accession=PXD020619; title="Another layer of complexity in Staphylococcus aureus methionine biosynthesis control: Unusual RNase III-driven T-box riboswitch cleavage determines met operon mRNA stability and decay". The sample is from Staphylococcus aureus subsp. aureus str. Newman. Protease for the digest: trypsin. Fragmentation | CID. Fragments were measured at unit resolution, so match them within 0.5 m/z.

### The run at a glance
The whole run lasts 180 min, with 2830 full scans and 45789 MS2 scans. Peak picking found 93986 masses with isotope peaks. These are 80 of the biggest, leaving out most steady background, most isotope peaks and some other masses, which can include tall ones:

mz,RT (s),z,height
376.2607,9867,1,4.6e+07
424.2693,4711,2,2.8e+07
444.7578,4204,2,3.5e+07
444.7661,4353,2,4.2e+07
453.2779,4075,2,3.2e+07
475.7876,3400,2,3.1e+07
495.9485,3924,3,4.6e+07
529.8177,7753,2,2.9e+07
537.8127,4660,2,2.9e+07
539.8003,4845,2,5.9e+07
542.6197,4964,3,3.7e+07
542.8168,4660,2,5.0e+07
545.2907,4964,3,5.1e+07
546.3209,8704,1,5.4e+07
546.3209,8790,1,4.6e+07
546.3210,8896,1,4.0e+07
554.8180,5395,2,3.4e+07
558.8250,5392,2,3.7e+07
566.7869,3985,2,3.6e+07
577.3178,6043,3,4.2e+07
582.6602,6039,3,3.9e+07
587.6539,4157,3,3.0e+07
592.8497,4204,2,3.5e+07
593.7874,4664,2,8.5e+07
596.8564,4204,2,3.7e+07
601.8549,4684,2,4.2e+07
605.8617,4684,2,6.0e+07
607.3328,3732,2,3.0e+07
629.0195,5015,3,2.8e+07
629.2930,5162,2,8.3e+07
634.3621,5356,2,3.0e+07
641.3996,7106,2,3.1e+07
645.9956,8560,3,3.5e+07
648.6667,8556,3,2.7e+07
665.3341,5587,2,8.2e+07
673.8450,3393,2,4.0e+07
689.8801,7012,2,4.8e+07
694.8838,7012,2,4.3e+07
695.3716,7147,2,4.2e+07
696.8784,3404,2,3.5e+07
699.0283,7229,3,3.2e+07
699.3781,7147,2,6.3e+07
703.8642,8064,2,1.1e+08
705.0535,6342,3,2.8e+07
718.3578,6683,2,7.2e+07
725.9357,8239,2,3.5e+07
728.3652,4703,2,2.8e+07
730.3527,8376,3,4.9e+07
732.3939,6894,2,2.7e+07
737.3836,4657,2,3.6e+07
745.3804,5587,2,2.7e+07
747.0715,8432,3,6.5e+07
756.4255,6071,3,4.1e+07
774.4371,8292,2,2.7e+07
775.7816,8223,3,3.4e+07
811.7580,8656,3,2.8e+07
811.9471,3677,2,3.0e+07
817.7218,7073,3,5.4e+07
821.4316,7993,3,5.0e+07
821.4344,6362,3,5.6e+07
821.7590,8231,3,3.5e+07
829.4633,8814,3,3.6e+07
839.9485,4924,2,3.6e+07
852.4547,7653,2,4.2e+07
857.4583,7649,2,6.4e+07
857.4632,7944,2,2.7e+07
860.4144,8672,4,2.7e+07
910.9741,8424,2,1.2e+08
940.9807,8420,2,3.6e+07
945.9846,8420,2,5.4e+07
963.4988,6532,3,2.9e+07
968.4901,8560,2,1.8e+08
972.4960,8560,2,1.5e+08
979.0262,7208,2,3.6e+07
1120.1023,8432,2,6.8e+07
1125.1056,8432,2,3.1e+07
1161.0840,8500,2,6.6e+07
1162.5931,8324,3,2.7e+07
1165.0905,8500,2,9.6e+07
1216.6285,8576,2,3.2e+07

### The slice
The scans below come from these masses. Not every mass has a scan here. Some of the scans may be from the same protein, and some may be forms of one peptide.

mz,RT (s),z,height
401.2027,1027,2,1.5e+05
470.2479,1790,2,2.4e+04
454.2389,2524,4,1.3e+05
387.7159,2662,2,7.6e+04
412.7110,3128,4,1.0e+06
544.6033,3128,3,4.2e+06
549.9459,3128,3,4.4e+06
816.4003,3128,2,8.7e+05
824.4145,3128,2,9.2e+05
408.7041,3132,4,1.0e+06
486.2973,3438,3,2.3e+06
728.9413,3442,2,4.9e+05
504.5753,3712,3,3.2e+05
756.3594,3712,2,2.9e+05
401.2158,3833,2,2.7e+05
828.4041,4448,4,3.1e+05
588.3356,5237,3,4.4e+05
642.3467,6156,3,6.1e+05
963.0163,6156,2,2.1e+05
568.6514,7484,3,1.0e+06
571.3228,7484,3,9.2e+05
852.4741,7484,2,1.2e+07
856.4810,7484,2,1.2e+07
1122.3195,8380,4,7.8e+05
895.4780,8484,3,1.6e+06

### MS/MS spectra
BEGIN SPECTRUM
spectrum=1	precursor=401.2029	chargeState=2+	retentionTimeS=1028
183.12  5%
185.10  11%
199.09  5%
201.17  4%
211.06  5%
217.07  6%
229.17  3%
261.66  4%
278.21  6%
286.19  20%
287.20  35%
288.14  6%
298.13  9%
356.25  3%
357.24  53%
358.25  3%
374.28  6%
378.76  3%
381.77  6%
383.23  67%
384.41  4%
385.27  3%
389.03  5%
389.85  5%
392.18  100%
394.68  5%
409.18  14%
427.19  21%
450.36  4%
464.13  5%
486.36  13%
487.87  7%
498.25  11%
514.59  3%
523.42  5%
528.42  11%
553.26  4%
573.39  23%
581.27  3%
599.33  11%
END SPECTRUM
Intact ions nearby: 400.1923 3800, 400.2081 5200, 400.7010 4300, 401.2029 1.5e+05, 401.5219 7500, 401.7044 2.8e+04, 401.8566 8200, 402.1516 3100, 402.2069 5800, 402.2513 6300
Matches:
#1 EVSEATR(+10.01)	near certain
Protein: Triosephosphate isomerase (tpiA, A6QF83)
Matched peaks: 392.18 [prec-H2O++], 357.24 [y3], 287.20 [y5++], 573.39 [y5], 427.19 [b4-H2O], 286.19 [y2], 486.36 [y4], 599.33 [b6-H2O], 498.25 [b5-H2O], 185.10 [y1], 298.13 [b3-H2O], 211.06 [b2-H2O], 201.17 [a2], 229.17 [b2], 358.25 [y3 isotope]

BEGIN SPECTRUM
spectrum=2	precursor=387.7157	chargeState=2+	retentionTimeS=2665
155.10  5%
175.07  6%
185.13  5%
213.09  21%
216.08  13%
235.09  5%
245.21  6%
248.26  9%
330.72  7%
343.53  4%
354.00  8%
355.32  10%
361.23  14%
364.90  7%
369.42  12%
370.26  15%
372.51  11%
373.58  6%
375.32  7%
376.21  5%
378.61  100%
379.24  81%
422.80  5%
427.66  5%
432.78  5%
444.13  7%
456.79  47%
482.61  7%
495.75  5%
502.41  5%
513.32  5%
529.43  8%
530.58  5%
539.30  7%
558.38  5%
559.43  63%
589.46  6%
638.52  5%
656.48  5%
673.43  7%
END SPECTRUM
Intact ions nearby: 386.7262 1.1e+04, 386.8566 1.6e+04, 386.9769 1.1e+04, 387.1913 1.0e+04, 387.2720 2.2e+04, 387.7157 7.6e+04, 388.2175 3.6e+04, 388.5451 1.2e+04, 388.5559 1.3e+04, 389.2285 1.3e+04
Matches:
#1 TNGFSLK(+8.01)	near certain
Protein: Poly(ribitol-phosphate) beta-N-acetylglucosaminyltransferase TarS (tarS, A0A0H3JPC6)
Matched peaks: 378.61 [prec-H2O++], 559.43 [y5], 216.08 [b2], 355.32 [y3], 673.43 [y6], 245.21 [a3], 656.48 [y6-NH3], 155.10 [y1], 502.41 [y4]

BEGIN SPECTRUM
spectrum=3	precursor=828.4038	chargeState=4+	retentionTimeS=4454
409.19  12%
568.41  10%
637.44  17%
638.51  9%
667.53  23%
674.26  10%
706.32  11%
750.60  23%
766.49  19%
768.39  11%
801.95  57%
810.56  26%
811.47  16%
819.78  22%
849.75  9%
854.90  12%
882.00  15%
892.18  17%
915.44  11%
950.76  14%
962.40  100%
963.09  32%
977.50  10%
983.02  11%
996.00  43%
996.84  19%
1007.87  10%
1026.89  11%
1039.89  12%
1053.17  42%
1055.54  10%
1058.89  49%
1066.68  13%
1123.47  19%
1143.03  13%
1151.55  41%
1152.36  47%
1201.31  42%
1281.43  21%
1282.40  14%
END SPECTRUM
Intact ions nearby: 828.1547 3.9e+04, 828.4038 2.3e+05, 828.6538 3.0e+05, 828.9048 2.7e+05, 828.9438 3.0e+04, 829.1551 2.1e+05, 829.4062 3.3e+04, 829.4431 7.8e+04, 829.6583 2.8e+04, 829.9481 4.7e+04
Matches:
#1 HGMTPIIC(+57.02)VGETDEER(+10.01)ESGK(+8.01)ANDVVGEQVK(+8.01)	near certain
Protein: Triosephosphate isomerase (tpiA, A6QF83)
Matched peaks: 962.40 [y26+++], 1058.89 [y19++ or y29+++], 996.00 [y27+++], 1053.17 [b29+++], 1201.31 [y22++], 1151.55 [y21++], 667.53 [y6], 750.60 [b7], 1281.43 [y23++], 766.49 [y7], 1123.47 [y20++ or b20++], 637.44 [b6], 950.76 [y17++], 1066.68 [y10 or b10], 854.90 [y23+++], 409.19 [b4-H2O], 1039.89 [y28+++], 983.02 [b17++], 706.32 [y19+++ or b13++], 1026.89 [b18++], 768.39 [y21+++], 915.44 [b25+++], 568.41 [y5], 674.26 [y13++], 638.51 [b6 isotope]

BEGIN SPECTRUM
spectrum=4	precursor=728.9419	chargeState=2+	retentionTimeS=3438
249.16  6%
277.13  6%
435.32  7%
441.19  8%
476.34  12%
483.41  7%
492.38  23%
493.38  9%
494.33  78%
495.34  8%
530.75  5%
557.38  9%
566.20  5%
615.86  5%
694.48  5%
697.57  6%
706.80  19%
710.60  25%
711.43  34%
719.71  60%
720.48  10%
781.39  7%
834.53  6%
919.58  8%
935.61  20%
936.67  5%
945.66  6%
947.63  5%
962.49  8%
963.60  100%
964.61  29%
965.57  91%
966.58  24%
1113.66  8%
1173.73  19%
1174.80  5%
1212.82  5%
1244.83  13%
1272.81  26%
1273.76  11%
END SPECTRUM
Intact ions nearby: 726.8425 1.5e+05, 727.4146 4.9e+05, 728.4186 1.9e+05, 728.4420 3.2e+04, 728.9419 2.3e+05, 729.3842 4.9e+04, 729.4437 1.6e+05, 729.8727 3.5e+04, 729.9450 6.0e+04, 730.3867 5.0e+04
Matches:
#1 ILVR(+10.01)PSGTEPLVR(+10.01)	near certain
Protein: Phosphoglucosamine mutase (glmM, A6QJ02)
Matched peaks: 963.60 [b9], 965.57 [y9], 494.33 [y4], 719.71 [prec-H2O++], 964.61 [b9 isotope], 1272.81 [b12], 966.58 [y9 isotope], 492.38 [b4], 935.61 [a9], 1173.73 [b11], 1244.83 [a12], 476.34 [y4-H2O], 1273.76 [b12 isotope], 557.38 [y10-H2O++], 493.38 [b4 isotope], 1113.66 [y10-H2O], 495.34 [y4 isotope], 483.41 [y9++], 781.39 [y7], 834.53 [b8], 945.66 [b9-H2O], 1174.80 [b11 isotope], 1212.82 [y11-H2O], 615.86 [y11++], 947.63 [y9-H2O]

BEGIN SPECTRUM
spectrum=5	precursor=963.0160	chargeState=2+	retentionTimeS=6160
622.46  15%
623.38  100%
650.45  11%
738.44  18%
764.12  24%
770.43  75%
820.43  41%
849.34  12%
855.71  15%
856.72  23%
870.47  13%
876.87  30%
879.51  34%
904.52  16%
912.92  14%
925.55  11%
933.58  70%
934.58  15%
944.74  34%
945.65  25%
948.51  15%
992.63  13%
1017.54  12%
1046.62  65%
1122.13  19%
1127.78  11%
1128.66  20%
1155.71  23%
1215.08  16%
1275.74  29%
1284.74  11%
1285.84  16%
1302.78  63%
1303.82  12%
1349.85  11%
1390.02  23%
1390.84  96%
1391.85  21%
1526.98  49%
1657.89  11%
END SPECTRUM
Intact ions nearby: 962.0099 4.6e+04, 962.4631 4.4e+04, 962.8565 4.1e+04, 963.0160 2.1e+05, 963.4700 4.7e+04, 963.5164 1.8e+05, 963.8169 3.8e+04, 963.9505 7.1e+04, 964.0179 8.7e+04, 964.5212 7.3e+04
Matches:
#1 TALLK(+8.01)DNDIYFPEELK(+8.01)	near certain
Protein: Poly(ribitol-phosphate) beta-N-acetylglucosaminyltransferase TarS (tarS, A0A0H3JPC6)
Matched peaks: 623.38 [y5], 1390.84 [y11], 770.43 [y6], 933.58 [y7], 1046.62 [y8], 1302.78 [b11], 1526.98 [y12], 820.43 [y13++], 879.51 [b8], 1275.74 [y10], 764.12 [y12++], 1155.71 [b10], 1391.85 [y11 isotope], 1285.84 [b11-NH3], 934.58 [y7 isotope], 622.46 [a6], 912.92 [y15++], 992.63 [b9], 1303.82 [b11 isotope], 1284.74 [b11-H2O], 650.45 [b6], 1657.89 [b14]

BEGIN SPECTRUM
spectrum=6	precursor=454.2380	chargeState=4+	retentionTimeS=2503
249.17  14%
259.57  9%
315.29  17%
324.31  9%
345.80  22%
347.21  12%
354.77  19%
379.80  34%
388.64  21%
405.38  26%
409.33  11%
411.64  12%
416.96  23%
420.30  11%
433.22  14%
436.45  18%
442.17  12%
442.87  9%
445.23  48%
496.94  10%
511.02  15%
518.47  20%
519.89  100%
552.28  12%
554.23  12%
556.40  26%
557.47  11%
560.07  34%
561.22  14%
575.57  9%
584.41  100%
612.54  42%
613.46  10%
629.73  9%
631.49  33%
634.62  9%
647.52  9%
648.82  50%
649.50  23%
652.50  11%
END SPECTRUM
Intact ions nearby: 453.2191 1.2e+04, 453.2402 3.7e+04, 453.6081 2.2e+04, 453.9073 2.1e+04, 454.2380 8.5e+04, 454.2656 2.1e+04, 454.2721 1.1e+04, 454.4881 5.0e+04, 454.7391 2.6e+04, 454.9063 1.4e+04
Matches:
#1 R(+10.01)ELFHETDEEINK(+8.01)K(+8.01)	near certain
Protein: Triosephosphate isomerase (tpiA, A6QF83)
Matched peaks: 584.41 [b9++], 519.89 [b8++], 648.82 [b10++], 405.38 [y3], 556.40 [b4], 518.47 [y4], 409.33 [b3], 557.47 [b4 isotope], 496.94 [y8++], 647.52 [y5]

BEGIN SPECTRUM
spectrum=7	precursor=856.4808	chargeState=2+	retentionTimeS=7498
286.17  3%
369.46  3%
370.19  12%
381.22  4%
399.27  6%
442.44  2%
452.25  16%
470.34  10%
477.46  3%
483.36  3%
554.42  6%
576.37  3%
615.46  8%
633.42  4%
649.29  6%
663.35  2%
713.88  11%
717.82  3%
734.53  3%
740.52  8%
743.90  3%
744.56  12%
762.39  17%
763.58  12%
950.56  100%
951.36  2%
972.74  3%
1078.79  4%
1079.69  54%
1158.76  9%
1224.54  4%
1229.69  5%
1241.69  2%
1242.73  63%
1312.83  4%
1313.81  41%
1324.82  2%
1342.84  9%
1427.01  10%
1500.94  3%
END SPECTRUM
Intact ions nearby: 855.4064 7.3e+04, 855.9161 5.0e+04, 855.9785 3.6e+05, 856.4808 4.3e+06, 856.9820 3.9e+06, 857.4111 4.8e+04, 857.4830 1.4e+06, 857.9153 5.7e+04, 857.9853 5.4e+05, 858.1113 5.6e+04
Matches:
#1 SVVIAYEPIWAIGTGK(+8.01)	near certain
Protein: Triosephosphate isomerase (tpiA, A6QF83)
Matched peaks: 950.56 [y9], 1242.73 [y11], 1079.69 [y10], 1313.81 [y12], 762.39 [b7], 452.25 [b5-H2O], 744.56 [b7-H2O], 370.19 [y4], 713.88 [y13++], 470.34 [b5], 1427.01 [y13], 1158.76 [b10], 1342.84 [b12], 740.52 [y7], 615.46 [b6-H2O], 554.42 [y6], 399.27 [b4], 1229.69 [b11], 633.42 [b6], 381.22 [b4-H2O], 1500.94 [b14], 483.36 [y5], 734.53 [a7], 972.74 [b9], 286.17 [b3], 442.44 [a5], 1324.82 [b12-H2O]

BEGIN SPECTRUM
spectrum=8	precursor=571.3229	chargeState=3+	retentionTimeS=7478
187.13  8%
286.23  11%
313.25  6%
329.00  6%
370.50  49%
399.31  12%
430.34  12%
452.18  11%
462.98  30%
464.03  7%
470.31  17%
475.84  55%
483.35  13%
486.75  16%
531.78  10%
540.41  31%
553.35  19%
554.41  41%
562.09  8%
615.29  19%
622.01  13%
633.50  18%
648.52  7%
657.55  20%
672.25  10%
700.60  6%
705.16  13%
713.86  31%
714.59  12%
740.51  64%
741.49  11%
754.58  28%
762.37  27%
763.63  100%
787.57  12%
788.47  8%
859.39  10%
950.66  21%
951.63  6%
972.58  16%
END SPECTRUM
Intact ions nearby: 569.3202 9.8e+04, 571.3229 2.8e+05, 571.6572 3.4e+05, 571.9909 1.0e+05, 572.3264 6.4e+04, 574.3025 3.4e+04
Same neutral mass as scan 7, at another charge and at about the same time. The peaks in common include that scan's b6, b7, b9, y5, y6, y7, y9 and y13++.
Matches:
#1 SVVIAYEPIWAIGTGK(+8.01)	near certain
Protein: Triosephosphate isomerase (tpiA, A6QF83)
Matched peaks: 763.63 [y14++], 740.51 [y7], 475.84 [y9++], 554.41 [y6], 713.86 [y13++], 540.41 [y10++], 754.58 [y14-H2O++], 762.37 [b7], 950.66 [y9], 657.55 [y12++], 615.29 [b11++ or b6-H2O], 633.50 [b6], 470.31 [b5], 972.58 [b9], 486.75 [b9++], 483.35 [y5], 705.16 [y13-H2O++], 622.01 [y11++], 430.34 [b8++], 399.31 [b4], 286.23 [b3], 741.49 [y7 isotope], 672.25 [b12++], 859.39 [b8], 187.13 [b2], 648.52 [y12-H2O++], 951.63 [y9 isotope], 313.25 [y3], 700.60 [b13++]

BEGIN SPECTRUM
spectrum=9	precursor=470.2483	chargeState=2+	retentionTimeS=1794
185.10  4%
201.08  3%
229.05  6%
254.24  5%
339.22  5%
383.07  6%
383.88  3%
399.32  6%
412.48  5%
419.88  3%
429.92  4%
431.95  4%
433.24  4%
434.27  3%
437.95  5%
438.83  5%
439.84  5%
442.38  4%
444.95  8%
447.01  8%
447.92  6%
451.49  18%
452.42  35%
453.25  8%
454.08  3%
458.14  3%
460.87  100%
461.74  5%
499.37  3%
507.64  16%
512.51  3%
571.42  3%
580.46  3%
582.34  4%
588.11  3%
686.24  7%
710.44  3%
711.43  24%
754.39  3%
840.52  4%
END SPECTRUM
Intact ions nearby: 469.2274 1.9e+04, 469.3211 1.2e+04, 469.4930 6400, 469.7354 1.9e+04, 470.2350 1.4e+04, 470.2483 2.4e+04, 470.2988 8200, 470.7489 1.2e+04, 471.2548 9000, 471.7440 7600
Matches:
#1 VEENVDVK(+8.01)	near certain
Protein: Phosphoglucosamine mutase (glmM, A6QJ02)
Matched peaks: 460.87 [prec-H2O++], 711.43 [y6], 451.49 [y4-NH3], 686.24 [b6], 229.05 [b2], 254.24 [y2], 840.52 [y7], 582.34 [y5], 201.08 [a2], 571.42 [b5]

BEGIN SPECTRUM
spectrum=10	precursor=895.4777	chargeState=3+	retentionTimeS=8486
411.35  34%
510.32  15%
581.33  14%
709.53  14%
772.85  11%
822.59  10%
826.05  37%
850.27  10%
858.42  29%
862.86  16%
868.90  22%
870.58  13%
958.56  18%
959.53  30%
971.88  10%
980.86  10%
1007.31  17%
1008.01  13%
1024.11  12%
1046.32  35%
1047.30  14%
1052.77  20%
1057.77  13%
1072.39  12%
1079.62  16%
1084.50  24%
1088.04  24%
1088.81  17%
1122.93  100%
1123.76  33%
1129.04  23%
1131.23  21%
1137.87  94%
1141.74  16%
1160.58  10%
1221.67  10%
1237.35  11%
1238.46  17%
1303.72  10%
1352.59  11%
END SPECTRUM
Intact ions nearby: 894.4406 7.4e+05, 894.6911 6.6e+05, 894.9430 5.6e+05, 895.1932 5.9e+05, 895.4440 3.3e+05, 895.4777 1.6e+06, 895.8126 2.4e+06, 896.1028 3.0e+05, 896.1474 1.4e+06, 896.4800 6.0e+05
Matches:
#1 VK(+8.01)LEDQPQWINALGDFIQAVPER(+10.01)	toss-up
#2 VK(+8.01)LEDQPQWLNALGDFIQAVPER(+10.01)	toss-up
Protein: a variant or close relative of Poly(ribitol-phosphate) beta-N-acetylglucosaminyltransferase TarS (tarS, A0A0H3JPC6)
Matched peaks, taking the likeliest candidate: 1137.87 [b20++], 1046.32 [y18++], 411.35 [y3], 858.42 [b15++], 1084.50 [y9], 1088.04 [b19++], 1052.77 [b18++], 1141.74 [y10], 862.86 [y22+++], 510.32 [y4], 581.33 [y5], 709.53 [y6], 772.85 [b13++], 822.59 [y7]

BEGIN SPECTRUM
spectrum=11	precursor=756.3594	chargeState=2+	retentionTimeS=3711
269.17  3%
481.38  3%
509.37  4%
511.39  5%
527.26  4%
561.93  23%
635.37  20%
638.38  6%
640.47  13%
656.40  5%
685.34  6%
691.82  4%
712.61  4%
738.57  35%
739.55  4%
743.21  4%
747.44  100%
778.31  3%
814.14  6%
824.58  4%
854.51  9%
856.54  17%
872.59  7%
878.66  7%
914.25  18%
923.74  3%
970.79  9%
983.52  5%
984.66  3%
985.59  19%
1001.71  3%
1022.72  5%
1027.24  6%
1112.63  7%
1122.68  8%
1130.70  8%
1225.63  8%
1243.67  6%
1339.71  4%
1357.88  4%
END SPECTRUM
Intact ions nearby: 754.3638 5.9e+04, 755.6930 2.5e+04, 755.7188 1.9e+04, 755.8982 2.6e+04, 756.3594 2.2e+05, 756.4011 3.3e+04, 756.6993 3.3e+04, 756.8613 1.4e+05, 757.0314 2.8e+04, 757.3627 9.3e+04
Matches:
#1 ELFHETDEEINK(+8.01)	near certain
Protein: Triosephosphate isomerase (tpiA, A6QF83)
Matched peaks: 747.44 [prec-H2O++], 561.93 [y9++], 635.37 [y10++], 985.59 [y8], 856.54 [y7], 640.47 [y5], 854.51 [b7-H2O], 1122.68 [y9], 1130.70 [b9], 1225.63 [b10-H2O], 872.59 [b7], 1112.63 [b9-H2O], 638.38 [b5-H2O], 1243.67 [b10], 511.39 [y4], 656.40 [b5], 983.52 [b8-H2O], 1339.71 [b11-H2O], 527.26 [b4], 509.37 [b4-H2O], 984.66 [b8-H2O isotope], 269.17 [y2]

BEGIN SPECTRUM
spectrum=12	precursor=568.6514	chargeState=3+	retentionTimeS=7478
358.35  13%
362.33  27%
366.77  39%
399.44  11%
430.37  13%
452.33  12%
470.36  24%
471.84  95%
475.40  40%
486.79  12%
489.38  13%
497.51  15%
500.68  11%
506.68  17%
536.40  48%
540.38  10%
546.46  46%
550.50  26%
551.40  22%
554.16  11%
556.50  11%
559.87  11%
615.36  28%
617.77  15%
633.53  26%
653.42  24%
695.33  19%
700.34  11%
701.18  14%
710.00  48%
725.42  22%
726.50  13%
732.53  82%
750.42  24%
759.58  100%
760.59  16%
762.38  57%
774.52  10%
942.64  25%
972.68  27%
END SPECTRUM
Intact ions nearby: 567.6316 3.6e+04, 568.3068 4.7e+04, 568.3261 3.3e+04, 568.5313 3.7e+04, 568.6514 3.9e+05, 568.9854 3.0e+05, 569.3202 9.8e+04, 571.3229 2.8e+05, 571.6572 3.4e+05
Against scan 8, the neutral mass is about 8.01 Da lighter. The peaks in common include that scan's b4, b5, b6, b7, b8++, b9 and b9++. Shifted by that mass, divided by the ion's charge: scan 8's y5 to 475.40, y6 to 546.46, y7 to 732.53, y9 to 942.64, y9++ to 471.84.
Matches:
#1 SVVIAYEPIWAIGTGK	near certain
Protein: Triosephosphate isomerase (tpiA, A6QF83)
Matched peaks: 759.58 [y14++], 471.84 [y9++], 732.53 [y7], 762.38 [b7], 536.40 [y10++], 710.00 [y13++], 546.46 [y6], 475.40 [y5], 366.77 [y7++], 362.33 [y4], 972.68 [b9], 633.53 [b6], 942.64 [y9], 653.42 [y12++], 470.36 [b5], 430.37 [b8++], 486.79 [b9++], 399.44 [b4]

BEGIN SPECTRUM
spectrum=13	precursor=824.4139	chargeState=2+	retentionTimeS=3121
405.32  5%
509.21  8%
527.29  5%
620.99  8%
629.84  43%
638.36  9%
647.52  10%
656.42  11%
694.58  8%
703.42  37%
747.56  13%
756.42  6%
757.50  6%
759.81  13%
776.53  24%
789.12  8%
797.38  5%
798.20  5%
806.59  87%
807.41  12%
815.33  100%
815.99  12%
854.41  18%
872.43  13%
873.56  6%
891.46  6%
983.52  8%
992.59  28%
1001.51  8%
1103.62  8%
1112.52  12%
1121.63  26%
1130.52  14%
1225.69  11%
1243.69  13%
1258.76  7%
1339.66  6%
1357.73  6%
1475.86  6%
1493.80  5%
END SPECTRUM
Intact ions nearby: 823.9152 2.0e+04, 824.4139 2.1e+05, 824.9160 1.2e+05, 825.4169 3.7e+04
Against scan 11, the neutral mass is about 136.11 Da heavier. Recurring here: that scan's b4, b5, b7, b9 and b10. Shifted by that mass: that scan's y2 to 405.32 (y3 here), y4 to 647.52 (y5 here), y5 to 776.53 (y6 here), y7 to 992.59 (y8 here), y8 to 1121.63 (y9 here).
Matches:
#1 ELFHETDEEINK(+8.01)K(+8.01)	near certain
Protein: Triosephosphate isomerase (tpiA, A6QF83)
Matched peaks: 815.33 [prec-H2O++], 629.84 [y10++], 703.42 [y11++], 992.59 [y8], 1121.63 [y9], 776.53 [y6], 854.41 [b7-H2O], 1130.52 [b9], 872.43 [b7], 759.81 [y12++], 747.56 [b12++], 1243.69 [b10], 1112.52 [b9-H2O], 656.42 [b5], 1225.69 [b10-H2O], 647.52 [y5], 638.36 [b5-H2O], 1001.51 [b8], 983.52 [b8-H2O], 1103.62 [y9-H2O], 694.58 [y11-H2O++], 509.21 [b4-H2O], 620.99 [y10-H2O++], 1258.76 [y10], 1357.73 [b11], 1475.86 [b12-H2O], 1339.66 [b11-H2O], 891.46 [y7], 1493.80 [b12], 405.32 [y3], 527.29 [b4]

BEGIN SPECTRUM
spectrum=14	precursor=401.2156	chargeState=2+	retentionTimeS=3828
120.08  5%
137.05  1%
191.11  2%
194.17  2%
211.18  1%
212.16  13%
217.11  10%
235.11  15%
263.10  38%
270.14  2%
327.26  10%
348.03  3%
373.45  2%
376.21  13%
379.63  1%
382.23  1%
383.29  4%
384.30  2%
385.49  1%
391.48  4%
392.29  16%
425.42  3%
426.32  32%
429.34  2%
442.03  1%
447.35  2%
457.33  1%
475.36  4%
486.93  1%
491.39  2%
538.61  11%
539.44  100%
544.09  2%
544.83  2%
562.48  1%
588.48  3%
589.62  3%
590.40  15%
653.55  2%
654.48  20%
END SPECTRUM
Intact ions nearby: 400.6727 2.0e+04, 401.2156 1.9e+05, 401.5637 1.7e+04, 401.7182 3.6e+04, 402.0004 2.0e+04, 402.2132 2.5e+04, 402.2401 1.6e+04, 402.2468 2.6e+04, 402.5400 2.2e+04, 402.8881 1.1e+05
Matches:
#1 FDIVDGK(+8.01)	near certain
Protein: Poly(ribitol-phosphate) beta-N-acetylglucosaminyltransferase TarS (tarS, A0A0H3JPC6)
Matched peaks: 539.44 [y5], 263.10 [b2], 426.32 [y4], 654.48 [y6], 392.29 [prec-H2O++], 235.11 [a2], 590.40 [b5], 212.16 [y2], 376.21 [b3], 327.26 [y3], 475.36 [b4], 194.17 [y2-H2O], 270.14 [y5++], 447.35 [a4]

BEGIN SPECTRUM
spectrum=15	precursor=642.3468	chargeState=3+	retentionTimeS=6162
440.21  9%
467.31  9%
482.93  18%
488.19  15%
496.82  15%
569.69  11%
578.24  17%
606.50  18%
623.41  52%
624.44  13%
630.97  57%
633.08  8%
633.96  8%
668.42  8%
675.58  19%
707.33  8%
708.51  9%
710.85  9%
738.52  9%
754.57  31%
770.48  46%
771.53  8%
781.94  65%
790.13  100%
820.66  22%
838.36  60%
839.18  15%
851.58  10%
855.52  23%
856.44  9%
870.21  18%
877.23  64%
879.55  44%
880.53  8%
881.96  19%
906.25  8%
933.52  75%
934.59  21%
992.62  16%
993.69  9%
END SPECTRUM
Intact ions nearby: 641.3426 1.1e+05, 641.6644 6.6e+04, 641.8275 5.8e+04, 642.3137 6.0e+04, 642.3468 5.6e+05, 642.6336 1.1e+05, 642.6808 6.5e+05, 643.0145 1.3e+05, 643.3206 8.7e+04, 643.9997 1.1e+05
The same neutral mass as scan 5, at another charge and at about the same time. Shared peaks include that scan's b8, b9, y5, y6 and y7.
Matches:
#1 TALLK(+8.01)DNDIYFPEELK(+8.01)	very likely
Protein: Poly(ribitol-phosphate) beta-N-acetylglucosaminyltransferase TarS (tarS, A0A0H3JPC6)
Matched peaks: 933.52 [y7], 877.23 [y14++], 623.41 [y5], 770.48 [y6], 879.55 [b8], 820.66 [y13++ or b14-H2O++], 934.59 [y7 isotope], 578.24 [b10++], 992.62 [b9], 496.82 [b9++], 624.44 [y5 isotope], 467.31 [y7++], 440.21 [b8++], 993.69 [b9 isotope], 880.53 [b8 isotope], 771.53 [y6 isotope]

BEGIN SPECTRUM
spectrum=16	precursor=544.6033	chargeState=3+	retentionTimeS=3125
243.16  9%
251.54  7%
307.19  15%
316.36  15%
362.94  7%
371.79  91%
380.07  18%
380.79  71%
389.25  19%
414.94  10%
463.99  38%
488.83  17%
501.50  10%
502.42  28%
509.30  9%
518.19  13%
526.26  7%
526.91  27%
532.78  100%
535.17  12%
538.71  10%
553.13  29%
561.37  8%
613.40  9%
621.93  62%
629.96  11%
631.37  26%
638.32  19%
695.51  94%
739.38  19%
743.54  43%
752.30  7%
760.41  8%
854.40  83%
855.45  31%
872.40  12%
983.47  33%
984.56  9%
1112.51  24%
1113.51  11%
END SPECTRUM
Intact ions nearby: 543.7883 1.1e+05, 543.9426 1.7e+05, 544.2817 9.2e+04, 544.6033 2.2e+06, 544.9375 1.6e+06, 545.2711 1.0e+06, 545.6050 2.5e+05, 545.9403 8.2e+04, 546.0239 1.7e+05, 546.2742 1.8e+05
Against scan 13, this peptide measures about 16.03 Da lighter. Shared peaks include that scan's b7. Moved by the same mass, divided by the ion's charge: scan 13's y3 to 389.25, y5 to 631.37, y6 to 760.41, y10++ to 621.93, y11++ to 695.51.
Matches:
#1 ELFHETDEEINKK	near certain
Protein: Triosephosphate isomerase (tpiA, A6QF83)
Matched peaks: 695.51 [y11++], 371.79 [y6-H2O++], 854.40 [b7-H2O], 380.79 [y6++], 621.93 [y10++], 743.54 [b12++], 463.99 [y11+++], 855.45 [b7-H2O isotope], 553.13 [y9++], 502.42 [y4], 631.37 [y5], 739.38 [b6-H2O], 638.32 [b5-H2O], 389.25 [y3], 488.83 [y8++], 316.36 [y5++], 872.40 [b7], 414.94 [y10+++], 501.50 [b8++], 538.71 [prec-H2O+++], 509.30 [b4-H2O], 243.16 [b2], 760.41 [y6], 251.54 [y4++], 752.30 [y12++]

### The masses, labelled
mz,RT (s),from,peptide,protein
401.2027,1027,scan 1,EVSEATR(+10.01),tpiA
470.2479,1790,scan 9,VEENVDVK(+8.01),glmM
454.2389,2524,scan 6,R(+10.01)ELFHETDEEINK(+8.01)K(+8.01),tpiA
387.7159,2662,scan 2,TNGFSLK(+8.01),tarS
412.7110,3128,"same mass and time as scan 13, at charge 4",ELFHETDEEINK(+8.01)K(+8.01),tpiA
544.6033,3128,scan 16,ELFHETDEEINKK,tpiA
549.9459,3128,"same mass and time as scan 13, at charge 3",ELFHETDEEINK(+8.01)K(+8.01),tpiA
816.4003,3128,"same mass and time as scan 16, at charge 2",ELFHETDEEINKK,tpiA
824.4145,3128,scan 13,ELFHETDEEINK(+8.01)K(+8.01),tpiA
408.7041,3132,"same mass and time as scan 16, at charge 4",ELFHETDEEINKK,tpiA
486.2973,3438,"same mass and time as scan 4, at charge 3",ILVR(+10.01)PSGTEPLVR(+10.01),glmM
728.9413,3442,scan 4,ILVR(+10.01)PSGTEPLVR(+10.01),glmM
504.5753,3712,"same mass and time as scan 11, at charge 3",ELFHETDEEINK(+8.01),tpiA
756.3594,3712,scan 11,ELFHETDEEINK(+8.01),tpiA
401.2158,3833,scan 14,FDIVDGK(+8.01),tarS
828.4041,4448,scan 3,HGMTPIIC(+57.02)VGETDEER(+10.01)ESGK(+8.01)ANDVVGEQVK(+8.01),tpiA
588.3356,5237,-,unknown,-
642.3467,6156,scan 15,TALLK(+8.01)DNDIYFPEELK(+8.01),tarS
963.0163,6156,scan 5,TALLK(+8.01)DNDIYFPEELK(+8.01),tarS
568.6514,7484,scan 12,SVVIAYEPIWAIGTGK,tpiA
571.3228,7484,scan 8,SVVIAYEPIWAIGTGK(+8.01),tpiA
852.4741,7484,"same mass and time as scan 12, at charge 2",SVVIAYEPIWAIGTGK,tpiA
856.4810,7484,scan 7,SVVIAYEPIWAIGTGK(+8.01),tpiA
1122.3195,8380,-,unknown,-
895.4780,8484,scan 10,VK(+8.01)LEDQPQWINALGDFIQAVPER(+10.01) (I or L uncertain),a variant or close relative of tarS

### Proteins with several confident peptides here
- Scans 1, 3, 6, 7, 8, 11, 12, 13 and 16: 6 peptides of Triosephosphate isomerase (tpiA, A6QF83). These scans cover residues 101-114, 121-150, 163-178 and 203-209 of its 253 residues.
- Scans 2, 5, 10, 14 and 15: 4 peptides of Poly(ribitol-phosphate) beta-N-acetylglucosaminyltransferase TarS (tarS, A0A0H3JPC6) or of its close relatives.
- Scans 4 and 9: 2 peptides of Phosphoglucosamine mutase (glmM, A6QJ02). These scans cover residues 386-393 and 409-421 of its 451 residues.